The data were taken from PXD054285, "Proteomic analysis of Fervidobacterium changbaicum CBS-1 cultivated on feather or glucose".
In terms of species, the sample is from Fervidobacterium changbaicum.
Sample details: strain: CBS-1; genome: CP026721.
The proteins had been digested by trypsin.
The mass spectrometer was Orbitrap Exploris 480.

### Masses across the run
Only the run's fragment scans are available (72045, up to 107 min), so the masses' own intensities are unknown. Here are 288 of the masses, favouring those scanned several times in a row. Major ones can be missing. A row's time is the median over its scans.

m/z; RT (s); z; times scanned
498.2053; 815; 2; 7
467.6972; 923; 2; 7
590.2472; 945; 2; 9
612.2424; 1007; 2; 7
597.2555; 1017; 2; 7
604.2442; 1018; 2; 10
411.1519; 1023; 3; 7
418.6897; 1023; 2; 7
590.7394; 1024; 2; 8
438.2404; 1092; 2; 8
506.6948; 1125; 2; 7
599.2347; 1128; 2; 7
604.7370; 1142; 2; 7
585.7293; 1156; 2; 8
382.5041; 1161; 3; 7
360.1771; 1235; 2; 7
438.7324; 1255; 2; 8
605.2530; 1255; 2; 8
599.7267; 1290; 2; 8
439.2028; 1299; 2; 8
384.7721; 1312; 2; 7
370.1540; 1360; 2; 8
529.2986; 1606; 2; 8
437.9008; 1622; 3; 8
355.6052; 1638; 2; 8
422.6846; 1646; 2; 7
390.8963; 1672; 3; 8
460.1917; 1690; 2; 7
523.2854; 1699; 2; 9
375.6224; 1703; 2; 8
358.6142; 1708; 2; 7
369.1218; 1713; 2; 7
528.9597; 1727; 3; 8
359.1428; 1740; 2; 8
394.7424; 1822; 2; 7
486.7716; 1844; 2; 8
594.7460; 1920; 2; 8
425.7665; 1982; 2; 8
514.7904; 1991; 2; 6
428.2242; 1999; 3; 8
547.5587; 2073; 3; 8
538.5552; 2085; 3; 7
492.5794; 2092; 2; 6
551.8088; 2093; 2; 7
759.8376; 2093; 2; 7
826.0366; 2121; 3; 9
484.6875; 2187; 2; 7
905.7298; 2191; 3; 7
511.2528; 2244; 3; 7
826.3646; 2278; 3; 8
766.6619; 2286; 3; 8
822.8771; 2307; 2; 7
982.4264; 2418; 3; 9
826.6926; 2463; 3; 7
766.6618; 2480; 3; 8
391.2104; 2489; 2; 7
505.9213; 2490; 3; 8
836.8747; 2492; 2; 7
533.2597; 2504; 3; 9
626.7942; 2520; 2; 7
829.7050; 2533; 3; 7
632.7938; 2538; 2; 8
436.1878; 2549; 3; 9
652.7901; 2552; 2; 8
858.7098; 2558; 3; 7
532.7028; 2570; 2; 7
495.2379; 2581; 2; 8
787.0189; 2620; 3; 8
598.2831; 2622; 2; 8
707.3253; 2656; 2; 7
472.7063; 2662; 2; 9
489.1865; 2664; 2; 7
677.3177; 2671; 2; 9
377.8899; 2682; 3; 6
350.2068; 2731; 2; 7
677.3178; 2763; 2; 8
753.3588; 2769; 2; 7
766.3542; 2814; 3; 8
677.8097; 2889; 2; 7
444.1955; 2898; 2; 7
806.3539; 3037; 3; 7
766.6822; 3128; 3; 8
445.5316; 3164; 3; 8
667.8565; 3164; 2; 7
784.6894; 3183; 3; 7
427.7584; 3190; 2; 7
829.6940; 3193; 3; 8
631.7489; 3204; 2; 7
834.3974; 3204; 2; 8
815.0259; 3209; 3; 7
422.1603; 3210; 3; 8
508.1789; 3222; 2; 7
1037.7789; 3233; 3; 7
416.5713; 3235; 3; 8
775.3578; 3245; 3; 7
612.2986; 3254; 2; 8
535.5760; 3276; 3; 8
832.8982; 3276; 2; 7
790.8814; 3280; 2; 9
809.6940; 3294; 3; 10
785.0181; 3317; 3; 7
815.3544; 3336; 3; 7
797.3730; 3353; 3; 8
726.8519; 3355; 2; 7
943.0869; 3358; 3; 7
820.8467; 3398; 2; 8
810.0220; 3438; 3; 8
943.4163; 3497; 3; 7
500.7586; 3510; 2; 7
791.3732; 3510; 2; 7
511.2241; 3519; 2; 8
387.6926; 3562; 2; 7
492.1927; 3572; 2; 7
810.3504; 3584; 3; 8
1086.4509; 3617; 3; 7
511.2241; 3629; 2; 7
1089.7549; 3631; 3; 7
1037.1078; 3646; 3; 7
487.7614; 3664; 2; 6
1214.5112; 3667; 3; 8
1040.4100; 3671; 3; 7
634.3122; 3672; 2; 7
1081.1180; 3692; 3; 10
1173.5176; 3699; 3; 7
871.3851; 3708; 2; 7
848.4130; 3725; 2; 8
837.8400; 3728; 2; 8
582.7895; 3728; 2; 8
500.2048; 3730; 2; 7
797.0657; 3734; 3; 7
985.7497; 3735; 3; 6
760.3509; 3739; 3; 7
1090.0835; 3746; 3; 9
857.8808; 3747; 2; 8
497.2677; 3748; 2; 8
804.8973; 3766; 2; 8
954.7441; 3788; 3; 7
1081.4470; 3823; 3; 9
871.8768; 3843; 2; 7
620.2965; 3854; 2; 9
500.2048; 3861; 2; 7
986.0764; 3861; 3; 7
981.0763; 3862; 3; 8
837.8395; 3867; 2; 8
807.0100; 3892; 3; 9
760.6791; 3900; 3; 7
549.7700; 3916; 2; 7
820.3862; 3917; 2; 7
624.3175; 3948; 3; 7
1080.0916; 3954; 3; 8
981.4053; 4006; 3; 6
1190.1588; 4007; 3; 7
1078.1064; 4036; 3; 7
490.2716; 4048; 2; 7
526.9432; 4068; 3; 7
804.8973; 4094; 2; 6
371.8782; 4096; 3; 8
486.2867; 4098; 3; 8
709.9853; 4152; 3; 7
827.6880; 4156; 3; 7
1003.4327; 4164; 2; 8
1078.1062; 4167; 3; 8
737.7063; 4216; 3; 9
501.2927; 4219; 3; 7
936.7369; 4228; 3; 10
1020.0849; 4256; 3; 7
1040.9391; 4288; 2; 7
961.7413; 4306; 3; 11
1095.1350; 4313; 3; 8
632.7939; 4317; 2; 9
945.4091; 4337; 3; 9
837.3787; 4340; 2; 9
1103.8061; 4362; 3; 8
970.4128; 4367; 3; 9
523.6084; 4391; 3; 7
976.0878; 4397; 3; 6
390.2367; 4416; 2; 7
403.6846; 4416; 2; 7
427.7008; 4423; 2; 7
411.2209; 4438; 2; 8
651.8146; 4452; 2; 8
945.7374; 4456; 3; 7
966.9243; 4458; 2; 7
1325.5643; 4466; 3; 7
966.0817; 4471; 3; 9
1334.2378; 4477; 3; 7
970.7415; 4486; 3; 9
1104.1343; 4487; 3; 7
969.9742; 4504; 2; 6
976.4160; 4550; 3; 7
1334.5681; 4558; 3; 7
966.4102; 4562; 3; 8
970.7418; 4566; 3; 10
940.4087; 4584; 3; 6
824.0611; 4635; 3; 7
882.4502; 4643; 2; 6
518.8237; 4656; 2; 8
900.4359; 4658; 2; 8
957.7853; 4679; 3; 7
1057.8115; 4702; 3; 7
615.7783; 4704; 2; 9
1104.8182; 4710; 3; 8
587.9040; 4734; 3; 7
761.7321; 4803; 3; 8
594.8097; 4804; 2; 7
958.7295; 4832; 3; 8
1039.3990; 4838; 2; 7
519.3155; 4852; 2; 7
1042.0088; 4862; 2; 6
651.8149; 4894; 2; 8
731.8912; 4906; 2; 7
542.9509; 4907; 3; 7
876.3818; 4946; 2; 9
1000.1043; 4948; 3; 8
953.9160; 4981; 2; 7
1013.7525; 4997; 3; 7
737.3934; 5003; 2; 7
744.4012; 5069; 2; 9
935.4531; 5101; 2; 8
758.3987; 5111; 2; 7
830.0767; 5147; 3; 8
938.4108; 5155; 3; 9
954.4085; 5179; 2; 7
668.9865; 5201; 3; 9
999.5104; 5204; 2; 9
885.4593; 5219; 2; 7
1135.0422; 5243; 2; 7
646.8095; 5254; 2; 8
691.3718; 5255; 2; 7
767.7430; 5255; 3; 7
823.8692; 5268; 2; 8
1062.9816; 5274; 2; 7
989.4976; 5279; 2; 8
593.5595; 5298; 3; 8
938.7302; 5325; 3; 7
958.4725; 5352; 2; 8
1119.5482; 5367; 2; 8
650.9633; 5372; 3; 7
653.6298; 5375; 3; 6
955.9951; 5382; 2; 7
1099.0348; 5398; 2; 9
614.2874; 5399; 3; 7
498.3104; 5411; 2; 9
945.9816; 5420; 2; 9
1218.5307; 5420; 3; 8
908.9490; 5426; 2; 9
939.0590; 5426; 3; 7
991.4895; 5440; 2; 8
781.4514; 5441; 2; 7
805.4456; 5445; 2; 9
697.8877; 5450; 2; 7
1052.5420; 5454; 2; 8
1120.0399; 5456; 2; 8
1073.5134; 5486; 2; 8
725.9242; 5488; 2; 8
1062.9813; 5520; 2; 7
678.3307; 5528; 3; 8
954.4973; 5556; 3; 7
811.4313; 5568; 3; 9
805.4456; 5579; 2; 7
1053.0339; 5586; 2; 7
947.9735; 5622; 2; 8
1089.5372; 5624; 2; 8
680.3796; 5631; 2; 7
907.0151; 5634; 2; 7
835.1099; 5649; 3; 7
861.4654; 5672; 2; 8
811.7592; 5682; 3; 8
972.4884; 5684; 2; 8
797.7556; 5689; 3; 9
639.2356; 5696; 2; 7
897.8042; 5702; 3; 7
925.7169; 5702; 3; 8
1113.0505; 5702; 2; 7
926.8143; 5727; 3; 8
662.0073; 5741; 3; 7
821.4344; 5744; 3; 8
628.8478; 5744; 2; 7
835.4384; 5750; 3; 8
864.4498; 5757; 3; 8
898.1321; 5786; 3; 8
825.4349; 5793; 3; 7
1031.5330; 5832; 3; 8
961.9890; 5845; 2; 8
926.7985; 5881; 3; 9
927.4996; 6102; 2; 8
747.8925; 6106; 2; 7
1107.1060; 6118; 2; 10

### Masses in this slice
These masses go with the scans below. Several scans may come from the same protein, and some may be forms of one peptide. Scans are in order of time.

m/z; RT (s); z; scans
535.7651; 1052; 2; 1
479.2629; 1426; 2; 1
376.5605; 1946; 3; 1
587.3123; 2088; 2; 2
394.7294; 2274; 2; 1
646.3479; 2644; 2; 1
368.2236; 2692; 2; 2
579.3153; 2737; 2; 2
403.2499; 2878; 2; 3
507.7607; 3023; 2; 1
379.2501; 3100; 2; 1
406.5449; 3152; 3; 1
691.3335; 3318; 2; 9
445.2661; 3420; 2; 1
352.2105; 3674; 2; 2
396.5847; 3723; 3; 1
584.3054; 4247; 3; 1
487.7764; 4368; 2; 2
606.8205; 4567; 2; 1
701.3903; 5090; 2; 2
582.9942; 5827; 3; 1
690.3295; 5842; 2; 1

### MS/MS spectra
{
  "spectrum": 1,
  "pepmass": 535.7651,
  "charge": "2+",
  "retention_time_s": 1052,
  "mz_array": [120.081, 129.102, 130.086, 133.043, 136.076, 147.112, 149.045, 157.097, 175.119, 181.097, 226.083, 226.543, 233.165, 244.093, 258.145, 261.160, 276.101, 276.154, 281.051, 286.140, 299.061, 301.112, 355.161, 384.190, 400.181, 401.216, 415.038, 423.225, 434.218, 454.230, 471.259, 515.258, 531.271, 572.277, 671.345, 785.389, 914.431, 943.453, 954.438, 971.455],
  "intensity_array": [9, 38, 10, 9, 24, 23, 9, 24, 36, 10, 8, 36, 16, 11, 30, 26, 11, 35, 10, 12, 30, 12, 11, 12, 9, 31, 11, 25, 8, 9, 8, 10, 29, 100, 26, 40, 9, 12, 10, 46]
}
Sequence: VGENVGNPER 99%
Assigned peaks: 129.10 -> a2 | 157.10 -> b2 | 175.12 -> y1 | 226.08 -> int. EN-18 | 244.09 -> int. EN | 258.15 -> a3 | 286.14 -> b3 | 301.11 -> int. GEN | 384.19 -> y3-17 | 400.18 -> b4 | 401.22 -> y3 | 515.26 -> y4 | 572.28 -> y5 | 671.35 -> y6 | 785.39 -> y7 | 914.43 -> y8 | 954.44 -> y9-17 | 971.46 -> y9

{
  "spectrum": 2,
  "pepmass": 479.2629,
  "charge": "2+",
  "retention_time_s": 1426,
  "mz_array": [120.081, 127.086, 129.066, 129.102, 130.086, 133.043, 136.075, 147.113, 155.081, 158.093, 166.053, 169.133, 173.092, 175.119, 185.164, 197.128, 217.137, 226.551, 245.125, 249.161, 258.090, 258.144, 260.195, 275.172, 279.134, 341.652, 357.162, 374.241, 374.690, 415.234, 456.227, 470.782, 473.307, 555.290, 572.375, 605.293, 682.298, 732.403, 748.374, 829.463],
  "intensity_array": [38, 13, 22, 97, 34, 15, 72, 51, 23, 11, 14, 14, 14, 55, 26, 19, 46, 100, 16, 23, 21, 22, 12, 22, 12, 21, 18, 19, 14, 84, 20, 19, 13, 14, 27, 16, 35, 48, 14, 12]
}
Sequence: AGPC(cam)VVVQK 99%
Assigned peaks: 129.07 -> b2 | 129.10 -> y1-18 | 130.09 -> y1-17 | 133.04 -> immonium C(cam) | 147.11 -> y1 | 258.14 -> y2-17 | 275.17 -> y2 | 374.24 -> y3 | 415.23 -> y7^2 | 456.23 -> int. PC(cam)VV | 473.31 -> y4 | 572.38 -> y5 | 732.40 -> y6 | 829.46 -> y7

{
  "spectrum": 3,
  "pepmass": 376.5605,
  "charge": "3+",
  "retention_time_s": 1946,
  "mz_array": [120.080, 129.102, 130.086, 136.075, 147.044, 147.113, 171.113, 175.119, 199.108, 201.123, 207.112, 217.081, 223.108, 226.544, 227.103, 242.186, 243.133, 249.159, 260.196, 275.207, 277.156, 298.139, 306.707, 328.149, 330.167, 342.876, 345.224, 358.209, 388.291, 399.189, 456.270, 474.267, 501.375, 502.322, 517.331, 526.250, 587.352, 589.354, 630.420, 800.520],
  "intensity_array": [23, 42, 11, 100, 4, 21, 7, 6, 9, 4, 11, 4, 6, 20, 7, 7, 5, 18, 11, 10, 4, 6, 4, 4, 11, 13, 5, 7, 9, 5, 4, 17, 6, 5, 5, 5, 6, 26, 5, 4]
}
Sequence: TPEAVEIIKK 99%
Assigned peaks: 129.10 -> y1-18 | 130.09 -> y1-17 | 147.11 -> y1 | 171.11 -> a2 | 199.11 -> b2 | 275.21 -> y2 | 306.71 -> y5-18^2 | 328.15 -> b3 | 342.88 -> y9^3 | 388.29 -> y3 | 399.19 -> b4 | 501.38 -> y4 | 630.42 -> y5 | 800.52 -> y7

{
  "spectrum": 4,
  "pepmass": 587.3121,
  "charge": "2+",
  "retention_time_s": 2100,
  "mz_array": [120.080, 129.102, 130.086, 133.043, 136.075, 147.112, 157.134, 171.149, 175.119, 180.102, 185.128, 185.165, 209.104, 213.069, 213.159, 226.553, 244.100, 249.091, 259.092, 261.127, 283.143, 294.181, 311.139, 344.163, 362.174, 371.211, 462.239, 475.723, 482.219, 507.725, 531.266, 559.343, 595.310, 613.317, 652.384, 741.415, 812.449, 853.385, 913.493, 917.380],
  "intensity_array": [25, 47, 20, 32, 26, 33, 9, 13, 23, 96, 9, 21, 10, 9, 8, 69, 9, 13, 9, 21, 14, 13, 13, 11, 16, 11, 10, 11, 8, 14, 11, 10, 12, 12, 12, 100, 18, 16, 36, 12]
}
Sequence: LM(ox)TAPPSEALK 90%
Assigned peaks: 129.10 -> y1-18 | 130.09 -> y1-17 | 147.11 -> y1 | 261.13 -> b2 | 344.16 -> b3-18 | 362.17 -> b3 | 371.21 -> y7^2 | 595.31 -> int. PPSEAL | 741.42 -> y7 | 812.45 -> y8 | 913.49 -> y9

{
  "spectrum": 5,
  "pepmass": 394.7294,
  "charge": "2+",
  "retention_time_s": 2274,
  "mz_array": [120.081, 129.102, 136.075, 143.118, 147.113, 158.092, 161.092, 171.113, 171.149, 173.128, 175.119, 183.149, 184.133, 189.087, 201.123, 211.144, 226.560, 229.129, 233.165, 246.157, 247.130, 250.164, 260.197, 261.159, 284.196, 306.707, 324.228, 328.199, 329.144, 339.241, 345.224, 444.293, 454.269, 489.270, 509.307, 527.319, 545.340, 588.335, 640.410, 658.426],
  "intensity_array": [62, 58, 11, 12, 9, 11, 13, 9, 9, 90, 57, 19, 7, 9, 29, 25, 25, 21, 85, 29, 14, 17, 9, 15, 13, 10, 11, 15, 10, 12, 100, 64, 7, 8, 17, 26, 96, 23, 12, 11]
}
Sequence: SLVNDLK 95%
Assigned peaks: 129.10 -> y1-18 | 147.11 -> y1 | 173.13 -> a2 | 201.12 -> b2 | 260.20 -> y2 | 489.27 -> y4 | 588.34 -> y5

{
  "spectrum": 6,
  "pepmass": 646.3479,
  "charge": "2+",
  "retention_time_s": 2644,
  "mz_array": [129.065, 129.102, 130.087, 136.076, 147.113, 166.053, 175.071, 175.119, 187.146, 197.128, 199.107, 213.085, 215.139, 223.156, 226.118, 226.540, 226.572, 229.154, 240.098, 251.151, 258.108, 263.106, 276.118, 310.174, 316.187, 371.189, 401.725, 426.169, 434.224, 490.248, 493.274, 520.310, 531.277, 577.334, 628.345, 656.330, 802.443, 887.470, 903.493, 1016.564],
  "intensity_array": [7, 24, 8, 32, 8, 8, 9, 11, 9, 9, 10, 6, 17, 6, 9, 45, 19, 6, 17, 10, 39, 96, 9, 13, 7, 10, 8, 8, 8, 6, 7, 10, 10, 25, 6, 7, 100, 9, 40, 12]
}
Sequence: SSTLTPQGPIYK 99%
Assigned peaks: 129.10 -> y1-18 | 130.09 -> y1-17 | 136.08 -> immonium Y | 147.11 -> y1 | 175.07 -> b2 | 197.13 -> int. TL-18 | 199.11 -> int. TP | 215.14 -> int. TL | 226.12 -> int. PQ | 258.11 -> b3-18 | 276.12 -> b3 | 310.17 -> y2 | 316.19 -> int. TLT | 371.19 -> b4-18 | 401.73 -> y7^2 | 490.25 -> b5 | 493.27 -> int. PQGPI | 520.31 -> y4 | 577.33 -> y5 | 802.44 -> y7 | 903.49 -> y8 | 1016.56 -> y9

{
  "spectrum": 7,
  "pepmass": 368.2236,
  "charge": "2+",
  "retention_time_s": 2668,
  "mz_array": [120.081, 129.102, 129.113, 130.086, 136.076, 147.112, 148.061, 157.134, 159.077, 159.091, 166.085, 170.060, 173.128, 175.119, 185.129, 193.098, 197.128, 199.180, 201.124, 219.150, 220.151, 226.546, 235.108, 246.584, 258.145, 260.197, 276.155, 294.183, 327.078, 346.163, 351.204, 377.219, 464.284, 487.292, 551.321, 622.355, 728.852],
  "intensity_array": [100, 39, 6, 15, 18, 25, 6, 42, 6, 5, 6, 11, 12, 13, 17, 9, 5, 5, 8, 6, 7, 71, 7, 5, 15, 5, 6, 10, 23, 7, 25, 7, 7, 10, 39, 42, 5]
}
Sequence: LASIGFK 99%
Assigned peaks: 120.08 -> immonium F | 129.10 -> y1-18 | 130.09 -> y1-17 | 147.11 -> y1 | 157.13 -> a2 | 159.08 -> int. AS | 173.13 -> int. SI-28 | 185.13 -> b2 | 201.12 -> int. SI | 258.15 -> int. SIG | 294.18 -> y2 | 351.20 -> y3 | 464.28 -> y4 | 551.32 -> y5 | 622.36 -> y6

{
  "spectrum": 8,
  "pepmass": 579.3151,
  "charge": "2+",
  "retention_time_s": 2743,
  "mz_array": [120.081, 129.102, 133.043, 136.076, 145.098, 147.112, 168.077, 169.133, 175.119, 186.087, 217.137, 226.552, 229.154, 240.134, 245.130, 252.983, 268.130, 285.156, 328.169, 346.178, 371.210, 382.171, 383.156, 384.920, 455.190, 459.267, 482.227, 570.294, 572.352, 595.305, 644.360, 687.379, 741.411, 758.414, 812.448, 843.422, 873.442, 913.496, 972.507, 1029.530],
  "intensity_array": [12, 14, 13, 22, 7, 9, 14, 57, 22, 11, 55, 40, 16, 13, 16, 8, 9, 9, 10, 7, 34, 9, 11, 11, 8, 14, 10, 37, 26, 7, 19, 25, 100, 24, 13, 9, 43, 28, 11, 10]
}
Relative to scan 4, this peptide measures about 15.99 Da lighter. Shared peaks include scan 4's y1, y7, y7^2, y8 and y9. Shifted by that mass: that scan's b2 to 245.13, b3 to 346.18.
Sequence: LMTAPPSEALK 99%
Assigned peaks: 129.10 -> y1-18 | 147.11 -> y1 | 217.14 -> a2 | 245.13 -> b2 | 328.17 -> b3-18 | 346.18 -> b3 | 371.21 -> y7^2 | 482.23 -> int. PPSEA | 595.31 -> int. PPSEAL | 644.36 -> y6 | 741.41 -> y7 | 812.45 -> y8 | 913.50 -> y9
Likely also present: QGVDADINGLR/2 at m/z 579.30, with 175.12 -> y1 | 186.09 -> b2 | 285.16 -> b3 | 459.27 -> y4 | 572.35 -> y5 | 687.38 -> y6 | 758.41 -> y7 | 873.44 -> y8 | 972.51 -> y9 | 1029.53 -> y10

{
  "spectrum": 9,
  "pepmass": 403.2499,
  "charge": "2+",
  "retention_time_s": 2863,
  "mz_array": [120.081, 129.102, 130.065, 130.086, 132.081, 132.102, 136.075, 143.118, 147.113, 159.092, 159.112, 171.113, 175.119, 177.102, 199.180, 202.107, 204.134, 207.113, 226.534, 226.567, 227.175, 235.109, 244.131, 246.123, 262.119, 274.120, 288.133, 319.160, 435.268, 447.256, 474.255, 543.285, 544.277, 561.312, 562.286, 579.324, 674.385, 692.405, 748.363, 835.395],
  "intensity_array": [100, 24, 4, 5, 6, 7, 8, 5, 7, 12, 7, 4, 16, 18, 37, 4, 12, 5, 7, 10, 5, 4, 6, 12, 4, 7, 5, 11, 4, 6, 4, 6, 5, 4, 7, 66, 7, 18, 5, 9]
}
Sequence: IIGTFVR 80%; alternatively something else 20%
Assigned peaks: 120.08 -> immonium F | 143.12 -> int. IG-28 | 171.11 -> int. IG | 175.12 -> y1 | 199.18 -> a2 | 227.18 -> b2 | 561.31 -> y5-18 | 579.32 -> y5 | 674.39 -> y6-18 | 692.41 -> y6

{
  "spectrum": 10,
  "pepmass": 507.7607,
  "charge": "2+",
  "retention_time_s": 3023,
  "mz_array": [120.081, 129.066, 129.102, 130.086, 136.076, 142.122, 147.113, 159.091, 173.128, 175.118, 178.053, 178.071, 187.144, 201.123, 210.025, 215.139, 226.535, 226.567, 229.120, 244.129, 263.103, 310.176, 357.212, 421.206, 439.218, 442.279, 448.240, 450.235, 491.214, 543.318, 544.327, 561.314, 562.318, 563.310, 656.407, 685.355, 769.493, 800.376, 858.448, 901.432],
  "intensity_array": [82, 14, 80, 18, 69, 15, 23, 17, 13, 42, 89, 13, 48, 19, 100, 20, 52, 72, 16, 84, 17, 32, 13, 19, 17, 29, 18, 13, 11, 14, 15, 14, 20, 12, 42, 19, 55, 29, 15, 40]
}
Sequence: ITDFVEYK 99%
Assigned peaks: 120.08 -> immonium F | 129.10 -> y1-18 | 130.09 -> y1-17 | 136.08 -> immonium Y | 147.11 -> y1 | 187.14 -> a2 | 215.14 -> b2 | 310.18 -> y2 | 421.21 -> y3-18 | 439.22 -> y3 | 491.21 -> int. DFVE | 685.36 -> y5 | 800.38 -> y6 | 901.43 -> y7

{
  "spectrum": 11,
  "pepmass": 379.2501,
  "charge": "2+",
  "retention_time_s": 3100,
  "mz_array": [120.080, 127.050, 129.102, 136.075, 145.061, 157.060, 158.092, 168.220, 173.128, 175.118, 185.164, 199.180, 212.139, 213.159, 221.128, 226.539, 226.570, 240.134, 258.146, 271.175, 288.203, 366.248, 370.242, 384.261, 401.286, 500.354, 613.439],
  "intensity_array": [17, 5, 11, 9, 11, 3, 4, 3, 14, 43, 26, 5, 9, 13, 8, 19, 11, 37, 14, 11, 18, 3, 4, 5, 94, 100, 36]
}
Sequence: GSLVLIR 90%; alternatively GSLVIIR 10%
The sequence fits with Ile and with Leu.
Assigned peaks, assuming the first: 127.05 -> b2-18 | 145.06 -> b2 | 158.09 -> y1-17 | 175.12 -> y1 | 185.16 -> int. LV-28 | 213.16 -> int. LV | 240.13 -> b3-18 | 258.15 -> b3 | 271.18 -> y2-17 | 288.20 -> y2 | 370.24 -> precursor-18^2 | 384.26 -> y3-17 | 401.29 -> y3 | 500.35 -> y4 | 613.44 -> y5

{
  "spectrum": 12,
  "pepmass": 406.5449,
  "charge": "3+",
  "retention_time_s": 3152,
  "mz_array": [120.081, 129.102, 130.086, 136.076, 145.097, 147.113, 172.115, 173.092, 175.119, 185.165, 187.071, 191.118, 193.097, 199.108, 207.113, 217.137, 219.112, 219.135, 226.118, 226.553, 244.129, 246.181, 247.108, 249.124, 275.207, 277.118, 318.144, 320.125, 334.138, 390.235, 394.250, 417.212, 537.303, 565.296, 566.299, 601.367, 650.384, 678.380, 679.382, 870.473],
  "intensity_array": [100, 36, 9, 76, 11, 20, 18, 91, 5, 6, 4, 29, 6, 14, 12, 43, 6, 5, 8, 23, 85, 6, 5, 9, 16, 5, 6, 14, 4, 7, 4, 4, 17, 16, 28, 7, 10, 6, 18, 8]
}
Sequence: AFEGYIFDKK 99%
Assigned peaks: 120.08 -> immonium F | 129.10 -> y1-18 | 130.09 -> y1-17 | 136.08 -> immonium Y | 147.11 -> y1 | 191.12 -> a2 | 219.11 -> b2 | 275.21 -> y2 | 334.14 -> int. FEG | 390.24 -> y3 | 537.30 -> y4 | 650.38 -> y5 | 870.47 -> y7

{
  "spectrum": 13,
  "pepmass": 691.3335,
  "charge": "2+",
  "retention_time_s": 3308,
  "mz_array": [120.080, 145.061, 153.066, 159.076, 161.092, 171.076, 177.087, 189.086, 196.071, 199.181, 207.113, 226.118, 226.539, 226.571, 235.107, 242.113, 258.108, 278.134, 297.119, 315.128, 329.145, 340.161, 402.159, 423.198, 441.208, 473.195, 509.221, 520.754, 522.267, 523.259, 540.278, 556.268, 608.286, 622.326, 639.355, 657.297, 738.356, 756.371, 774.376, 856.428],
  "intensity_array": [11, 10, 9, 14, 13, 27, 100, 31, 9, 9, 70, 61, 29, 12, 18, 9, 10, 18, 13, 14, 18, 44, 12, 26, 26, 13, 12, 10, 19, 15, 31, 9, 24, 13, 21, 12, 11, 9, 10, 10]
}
Sequence: LLEDDYLGGSGSR 30%; alternatively LLEDDYIGGSGSR 30%; alternatively something else 40%
The sequence fits with Ile and with Leu.
Assigned peaks, assuming the first: 199.18 -> a2

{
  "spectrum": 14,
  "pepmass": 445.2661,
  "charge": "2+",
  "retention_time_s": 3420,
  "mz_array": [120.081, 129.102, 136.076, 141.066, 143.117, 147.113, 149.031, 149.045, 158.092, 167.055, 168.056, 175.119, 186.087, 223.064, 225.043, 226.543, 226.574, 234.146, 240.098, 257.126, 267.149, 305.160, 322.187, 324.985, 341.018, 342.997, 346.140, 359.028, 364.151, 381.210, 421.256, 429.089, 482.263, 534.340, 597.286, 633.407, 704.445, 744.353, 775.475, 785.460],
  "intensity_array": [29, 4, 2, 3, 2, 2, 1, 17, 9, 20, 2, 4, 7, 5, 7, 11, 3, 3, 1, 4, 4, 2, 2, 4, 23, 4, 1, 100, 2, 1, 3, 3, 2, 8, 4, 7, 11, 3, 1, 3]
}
Sequence: NAAVLVFR 99%
Assigned peaks: 120.08 -> immonium F | 158.09 -> a2 | 175.12 -> y1 | 186.09 -> b2 | 240.10 -> b3-17 | 257.13 -> b3 | 305.16 -> y2-17 | 322.19 -> y2 | 421.26 -> y3 | 534.34 -> y4 | 633.41 -> y5 | 704.45 -> y6 | 775.48 -> y7

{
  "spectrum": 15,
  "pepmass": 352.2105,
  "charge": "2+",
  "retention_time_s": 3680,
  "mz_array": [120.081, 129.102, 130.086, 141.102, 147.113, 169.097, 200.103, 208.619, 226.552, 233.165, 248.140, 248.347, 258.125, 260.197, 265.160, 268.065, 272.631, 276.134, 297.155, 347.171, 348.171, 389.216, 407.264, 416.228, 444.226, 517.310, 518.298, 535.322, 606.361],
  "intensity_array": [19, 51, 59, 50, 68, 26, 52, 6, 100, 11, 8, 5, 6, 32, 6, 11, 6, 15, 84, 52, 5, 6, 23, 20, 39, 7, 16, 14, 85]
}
Sequence: PAGAIFK 90%; alternatively PAGAFIK 5%
Two adjacent residues could be the other way round.
Assigned peaks, assuming the first: 120.08 -> immonium F | 129.10 -> y1-18 | 130.09 -> y1-17 | 141.10 -> a2 | 147.11 -> y1 | 169.10 -> b2 | 200.10 -> int. AGA | 297.16 -> b4 | 389.22 -> int. GAIF | 407.26 -> y3 | 518.30 -> y5-17 | 535.32 -> y5 | 606.36 -> y6

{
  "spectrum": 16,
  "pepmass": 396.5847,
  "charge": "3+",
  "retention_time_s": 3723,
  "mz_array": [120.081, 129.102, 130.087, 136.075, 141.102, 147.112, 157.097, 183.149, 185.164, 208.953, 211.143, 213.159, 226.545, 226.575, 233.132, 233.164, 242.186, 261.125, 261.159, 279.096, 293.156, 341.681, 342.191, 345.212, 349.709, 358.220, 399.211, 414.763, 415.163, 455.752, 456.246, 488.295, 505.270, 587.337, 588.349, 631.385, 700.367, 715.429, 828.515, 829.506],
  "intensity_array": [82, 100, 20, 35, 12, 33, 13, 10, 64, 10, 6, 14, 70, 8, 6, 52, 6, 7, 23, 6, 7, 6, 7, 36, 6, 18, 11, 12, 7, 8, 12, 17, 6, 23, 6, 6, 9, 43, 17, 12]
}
Sequence: VLFLKLEPTK 99%
Assigned peaks: 120.08 -> immonium F | 129.10 -> y1-18 | 130.09 -> y1-17 | 147.11 -> y1 | 185.16 -> a2 | 213.16 -> b2 | 233.16 -> int. LF-28 | 242.19 -> int. LK | 261.16 -> int. LF | 345.21 -> y3 | 349.71 -> y6-17^2 | 358.22 -> y6^2 | 414.76 -> y7^2 | 456.25 -> y4-18 | 488.30 -> y8^2 | 587.34 -> y5 | 715.43 -> y6 | 828.52 -> y7

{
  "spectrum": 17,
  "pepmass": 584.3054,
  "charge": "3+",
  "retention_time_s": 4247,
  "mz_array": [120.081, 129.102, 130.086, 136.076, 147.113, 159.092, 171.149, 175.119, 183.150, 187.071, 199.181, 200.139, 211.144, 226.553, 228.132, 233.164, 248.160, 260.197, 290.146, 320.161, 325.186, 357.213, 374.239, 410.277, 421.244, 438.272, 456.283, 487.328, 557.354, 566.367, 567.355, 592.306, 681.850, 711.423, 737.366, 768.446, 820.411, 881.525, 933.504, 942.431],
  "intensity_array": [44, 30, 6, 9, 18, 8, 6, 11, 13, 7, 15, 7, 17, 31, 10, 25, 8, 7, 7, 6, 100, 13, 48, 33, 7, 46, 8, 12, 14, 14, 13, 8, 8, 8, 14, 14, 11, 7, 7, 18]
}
Sequence: IFQEGDKIDITGWTK 90%
Assigned peaks: 120.08 -> immonium F | 129.10 -> y1-18 | 130.09 -> y1-17 | 147.11 -> y1 | 159.09 -> immonium W | 233.16 -> a2 | 248.16 -> y2 | 357.21 -> int. DKI | 592.31 -> y5 | 681.85 -> y12^2 | 737.37 -> y13-17^2 | 820.41 -> y7 | 933.50 -> y8

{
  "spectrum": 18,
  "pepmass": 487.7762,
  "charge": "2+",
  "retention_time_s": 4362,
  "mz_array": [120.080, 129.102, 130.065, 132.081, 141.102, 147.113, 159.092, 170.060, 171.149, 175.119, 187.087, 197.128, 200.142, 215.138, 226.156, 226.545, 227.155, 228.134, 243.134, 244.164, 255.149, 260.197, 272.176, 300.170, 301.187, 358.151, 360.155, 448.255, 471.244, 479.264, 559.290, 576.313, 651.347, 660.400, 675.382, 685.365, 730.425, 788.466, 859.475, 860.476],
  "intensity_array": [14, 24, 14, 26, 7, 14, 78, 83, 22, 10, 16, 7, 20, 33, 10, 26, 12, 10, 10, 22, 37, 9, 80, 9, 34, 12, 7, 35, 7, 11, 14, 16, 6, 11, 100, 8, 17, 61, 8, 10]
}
Sequence: WIVQFGPK 99%
Assigned peaks: 120.08 -> immonium F | 129.10 -> y1-18 | 147.11 -> y1 | 159.09 -> immonium W | 226.16 -> y2-18 | 228.13 -> int. VQ | 244.16 -> y2 | 272.18 -> a2 | 300.17 -> b2 | 301.19 -> y3 | 448.26 -> y4 | 479.26 -> precursor-17^2 | 559.29 -> y5-17 | 576.31 -> y5 | 675.38 -> y6 | 788.47 -> y7

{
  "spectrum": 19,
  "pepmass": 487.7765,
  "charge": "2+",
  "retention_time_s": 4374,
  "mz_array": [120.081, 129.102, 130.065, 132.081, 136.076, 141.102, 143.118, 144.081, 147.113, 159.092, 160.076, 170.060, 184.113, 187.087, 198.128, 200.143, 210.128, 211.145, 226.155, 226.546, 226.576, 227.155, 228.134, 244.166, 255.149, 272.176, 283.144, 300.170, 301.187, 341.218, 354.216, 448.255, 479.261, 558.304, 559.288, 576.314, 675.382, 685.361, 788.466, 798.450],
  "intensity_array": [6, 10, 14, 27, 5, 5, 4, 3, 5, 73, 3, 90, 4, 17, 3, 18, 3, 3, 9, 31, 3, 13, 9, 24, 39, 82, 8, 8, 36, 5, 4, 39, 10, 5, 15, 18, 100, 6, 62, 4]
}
The same precursor as scan 18 and at about the same time. The peaks in common include scan 18's b2, y1, y2, y3, y4, y5, y6 and y7.
Sequence: WIVQFGPK 99%
Assigned peaks: 120.08 -> immonium F | 129.10 -> y1-18 | 147.11 -> y1 | 159.09 -> immonium W | 226.16 -> y2-18 | 228.13 -> int. VQ | 244.17 -> y2 | 272.18 -> a2 | 300.17 -> b2 | 301.19 -> y3 | 341.22 -> int. IVQ | 448.26 -> y4 | 479.26 -> precursor-17^2 | 559.29 -> y5-17 | 576.31 -> y5 | 675.38 -> y6 | 788.47 -> y7

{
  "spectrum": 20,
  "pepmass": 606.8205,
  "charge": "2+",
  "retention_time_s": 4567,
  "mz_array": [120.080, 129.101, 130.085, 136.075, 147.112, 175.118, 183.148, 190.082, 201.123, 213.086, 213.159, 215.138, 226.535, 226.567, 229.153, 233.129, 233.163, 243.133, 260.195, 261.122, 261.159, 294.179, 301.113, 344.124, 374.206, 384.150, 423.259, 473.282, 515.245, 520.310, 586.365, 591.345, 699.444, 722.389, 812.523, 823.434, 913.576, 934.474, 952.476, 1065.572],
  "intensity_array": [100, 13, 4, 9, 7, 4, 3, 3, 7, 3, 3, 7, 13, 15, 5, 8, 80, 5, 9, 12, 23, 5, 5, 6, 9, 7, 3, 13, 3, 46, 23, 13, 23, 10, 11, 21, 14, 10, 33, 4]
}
Sequence: FLETMAPYLK 99%
Assigned peaks: 120.08 -> immonium F | 129.10 -> y1-18 | 130.09 -> y1-17 | 136.08 -> immonium Y | 147.11 -> y1 | 215.14 -> int. LE-28 | 233.13 -> int. PY-28 | 233.16 -> a2 | 243.13 -> int. LE | 260.20 -> y2 | 261.12 -> int. PY | 261.16 -> b2 | 374.21 -> int. PYL | 423.26 -> y3 | 520.31 -> y4 | 591.35 -> y5 | 722.39 -> y6 | 823.43 -> y7 | 934.47 -> y8-18 | 952.48 -> y8

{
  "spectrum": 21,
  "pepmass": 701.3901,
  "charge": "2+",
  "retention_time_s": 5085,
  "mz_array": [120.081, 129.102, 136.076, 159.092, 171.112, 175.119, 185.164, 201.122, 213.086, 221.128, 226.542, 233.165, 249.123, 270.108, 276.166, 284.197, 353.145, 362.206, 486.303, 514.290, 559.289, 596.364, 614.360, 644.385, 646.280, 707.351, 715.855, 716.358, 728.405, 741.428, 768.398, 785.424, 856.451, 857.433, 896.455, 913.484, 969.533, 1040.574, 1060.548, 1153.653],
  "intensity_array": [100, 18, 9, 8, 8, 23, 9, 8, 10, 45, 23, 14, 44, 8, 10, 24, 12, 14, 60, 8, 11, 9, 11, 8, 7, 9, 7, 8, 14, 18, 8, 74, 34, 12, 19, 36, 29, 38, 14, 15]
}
Sequence: TFIAIDINPEIR 99%
Assigned peaks: 120.08 -> immonium F | 175.12 -> y1 | 221.13 -> a2 | 249.12 -> b2 | 362.21 -> b3 | 514.29 -> y4 | 741.43 -> y6 | 856.45 -> y7 | 969.53 -> y8 | 1040.57 -> y9 | 1153.65 -> y10

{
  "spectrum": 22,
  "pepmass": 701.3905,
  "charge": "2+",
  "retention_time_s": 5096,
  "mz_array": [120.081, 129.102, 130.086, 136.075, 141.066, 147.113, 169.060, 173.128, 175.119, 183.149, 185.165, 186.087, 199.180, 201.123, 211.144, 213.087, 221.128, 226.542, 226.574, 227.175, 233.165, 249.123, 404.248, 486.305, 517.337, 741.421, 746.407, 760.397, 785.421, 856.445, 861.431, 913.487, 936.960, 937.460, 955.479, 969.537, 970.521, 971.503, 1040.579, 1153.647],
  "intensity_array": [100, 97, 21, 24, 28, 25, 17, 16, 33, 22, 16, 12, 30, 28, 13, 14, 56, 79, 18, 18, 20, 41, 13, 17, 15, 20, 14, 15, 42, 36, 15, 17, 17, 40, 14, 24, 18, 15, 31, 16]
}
Same precursor as scan 21 and at about the same time. Recurring here: scan 21's b2, y1, y6, y7, y8, y9 and y10.
Sequence: TFIAIDINPEIR 99%
Assigned peaks: 120.08 -> immonium F | 175.12 -> y1 | 221.13 -> a2 | 249.12 -> b2 | 741.42 -> y6 | 856.45 -> y7 | 969.54 -> y8 | 1040.58 -> y9 | 1153.65 -> y10

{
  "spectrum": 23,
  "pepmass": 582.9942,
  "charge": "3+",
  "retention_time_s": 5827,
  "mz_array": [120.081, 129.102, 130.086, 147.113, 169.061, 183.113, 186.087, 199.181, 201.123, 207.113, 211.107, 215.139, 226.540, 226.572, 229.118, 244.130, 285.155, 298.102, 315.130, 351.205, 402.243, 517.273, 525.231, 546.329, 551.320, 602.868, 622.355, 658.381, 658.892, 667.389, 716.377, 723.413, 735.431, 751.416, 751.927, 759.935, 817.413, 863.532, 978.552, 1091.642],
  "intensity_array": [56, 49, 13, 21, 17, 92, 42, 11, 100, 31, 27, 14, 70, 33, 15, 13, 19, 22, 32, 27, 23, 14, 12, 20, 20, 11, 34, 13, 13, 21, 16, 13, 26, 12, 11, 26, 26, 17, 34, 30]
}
Relative to scan 7, this peptide measures about 1011.53 Da heavier. The peaks in common include that scan's y1, y3, y5 and y6.
Sequence: EVGQEIIDKLASIGFK 99%
Assigned peaks: 120.08 -> immonium F | 129.10 -> y1-18 | 130.09 -> y1-17 | 147.11 -> y1 | 186.09 -> int. GQ | 201.12 -> a2 | 211.11 -> b2-18 | 229.12 -> b2 | 244.13 -> int. DK | 285.16 -> int. VGQ | 315.13 -> int. GQE | 351.21 -> y3 | 525.23 -> b5-18 | 546.33 -> y10^2 | 551.32 -> y5 | 602.87 -> y11^2 | 622.36 -> y6 | 658.38 -> y12-18^2 | 667.39 -> y12^2 | 735.43 -> y7 | 751.42 -> y14-17^2 | 759.94 -> y14^2 | 863.53 -> y8 | 978.55 -> y9 | 1091.64 -> y10

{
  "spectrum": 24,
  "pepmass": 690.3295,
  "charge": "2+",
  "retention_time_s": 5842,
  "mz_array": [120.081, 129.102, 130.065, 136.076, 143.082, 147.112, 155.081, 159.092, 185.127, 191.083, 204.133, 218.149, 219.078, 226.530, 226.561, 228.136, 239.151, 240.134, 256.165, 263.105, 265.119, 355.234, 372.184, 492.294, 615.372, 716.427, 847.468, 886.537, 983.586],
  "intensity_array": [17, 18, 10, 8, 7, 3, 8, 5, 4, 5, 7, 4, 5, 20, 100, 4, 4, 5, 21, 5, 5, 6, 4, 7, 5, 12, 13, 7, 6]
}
Sequence: unidentified

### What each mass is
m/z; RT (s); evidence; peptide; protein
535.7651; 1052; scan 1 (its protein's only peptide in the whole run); VGENVGNPER; AI-2E family transporter (A0ABX5QTC4) (rests on one peptide)
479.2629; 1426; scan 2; AGPC(cam)VVVQK; rplC
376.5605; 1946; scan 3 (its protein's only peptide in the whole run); TPEAVEIIKK; Fumarate hydratase (A0AAE6CER8) (rests on one peptide)
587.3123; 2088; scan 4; LM(ox)TAPPSEALK; atpB
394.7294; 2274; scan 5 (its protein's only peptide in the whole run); SLVNDLK; DUF503 domain-containing protein (A0ABX5QQG1) (rests on one peptide)
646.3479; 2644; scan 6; SSTLTPQGPIYK; thpR
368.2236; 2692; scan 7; LASIGFK; thpR
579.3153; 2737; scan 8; LMTAPPSEALK; atpB
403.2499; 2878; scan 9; IIGTFVR (uncertain); PII-like signaling protein (A0ABX5QUV7), if the peptide is right
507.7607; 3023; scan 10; ITDFVEYK; PII-like signaling protein (A0ABX5QUV7)
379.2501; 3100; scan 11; GSLVLIR; rplC
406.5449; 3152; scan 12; AFEGYIFDKK; PII-like signaling protein (A0ABX5QUV7)
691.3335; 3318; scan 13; LLEDDYLGGSGSR (only a guess); csm3, if the peptide is right
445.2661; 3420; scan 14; NAAVLVFR; PII-like signaling protein (A0ABX5QUV7)
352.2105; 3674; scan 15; PAGAIFK; csm3
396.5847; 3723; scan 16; VLFLKLEPTK; thpR
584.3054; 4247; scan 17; IFQEGDKIDITGWTK; rplC
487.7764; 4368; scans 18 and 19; WIVQFGPK; atpB
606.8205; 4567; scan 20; FLETMAPYLK; PII-like signaling protein (A0ABX5QUV7)
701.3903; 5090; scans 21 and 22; TFIAIDINPEIR; thpR
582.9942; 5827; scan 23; EVGQEIIDKLASIGFK; thpR
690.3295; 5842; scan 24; no label; -

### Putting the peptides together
- Scans 2, 11 and 17: 3 peptides of Large ribosomal subunit protein uL3 (rplC, A0ABX5QRS1). These scans cover residues 28-36, 99-113 and 196-202 of its 209 residues.
- Scans 4, 8, 18 and 19: 2 peptides of ATP synthase subunit a (atpB, A0ABX5QTW2). These scans cover residues 31-41 and 47-54 of its 290 residues.
- Scans 6, 7, 16, 21, 22 and 23: 5 peptides of RNA 2',3'-cyclic phosphodiesterase (thpR, A0AAE5XBQ2). These scans cover residues 3-30, 89-98 and 163-174 of its 190 residues.
- Scans 10, 12, 14 and 20: 4 peptides of PII-like signaling protein (CBS1_09415, A0ABX5QUV7). These scans cover residues 40-57 and 86-103 of its 111 residues. Scan 9 may belong here too.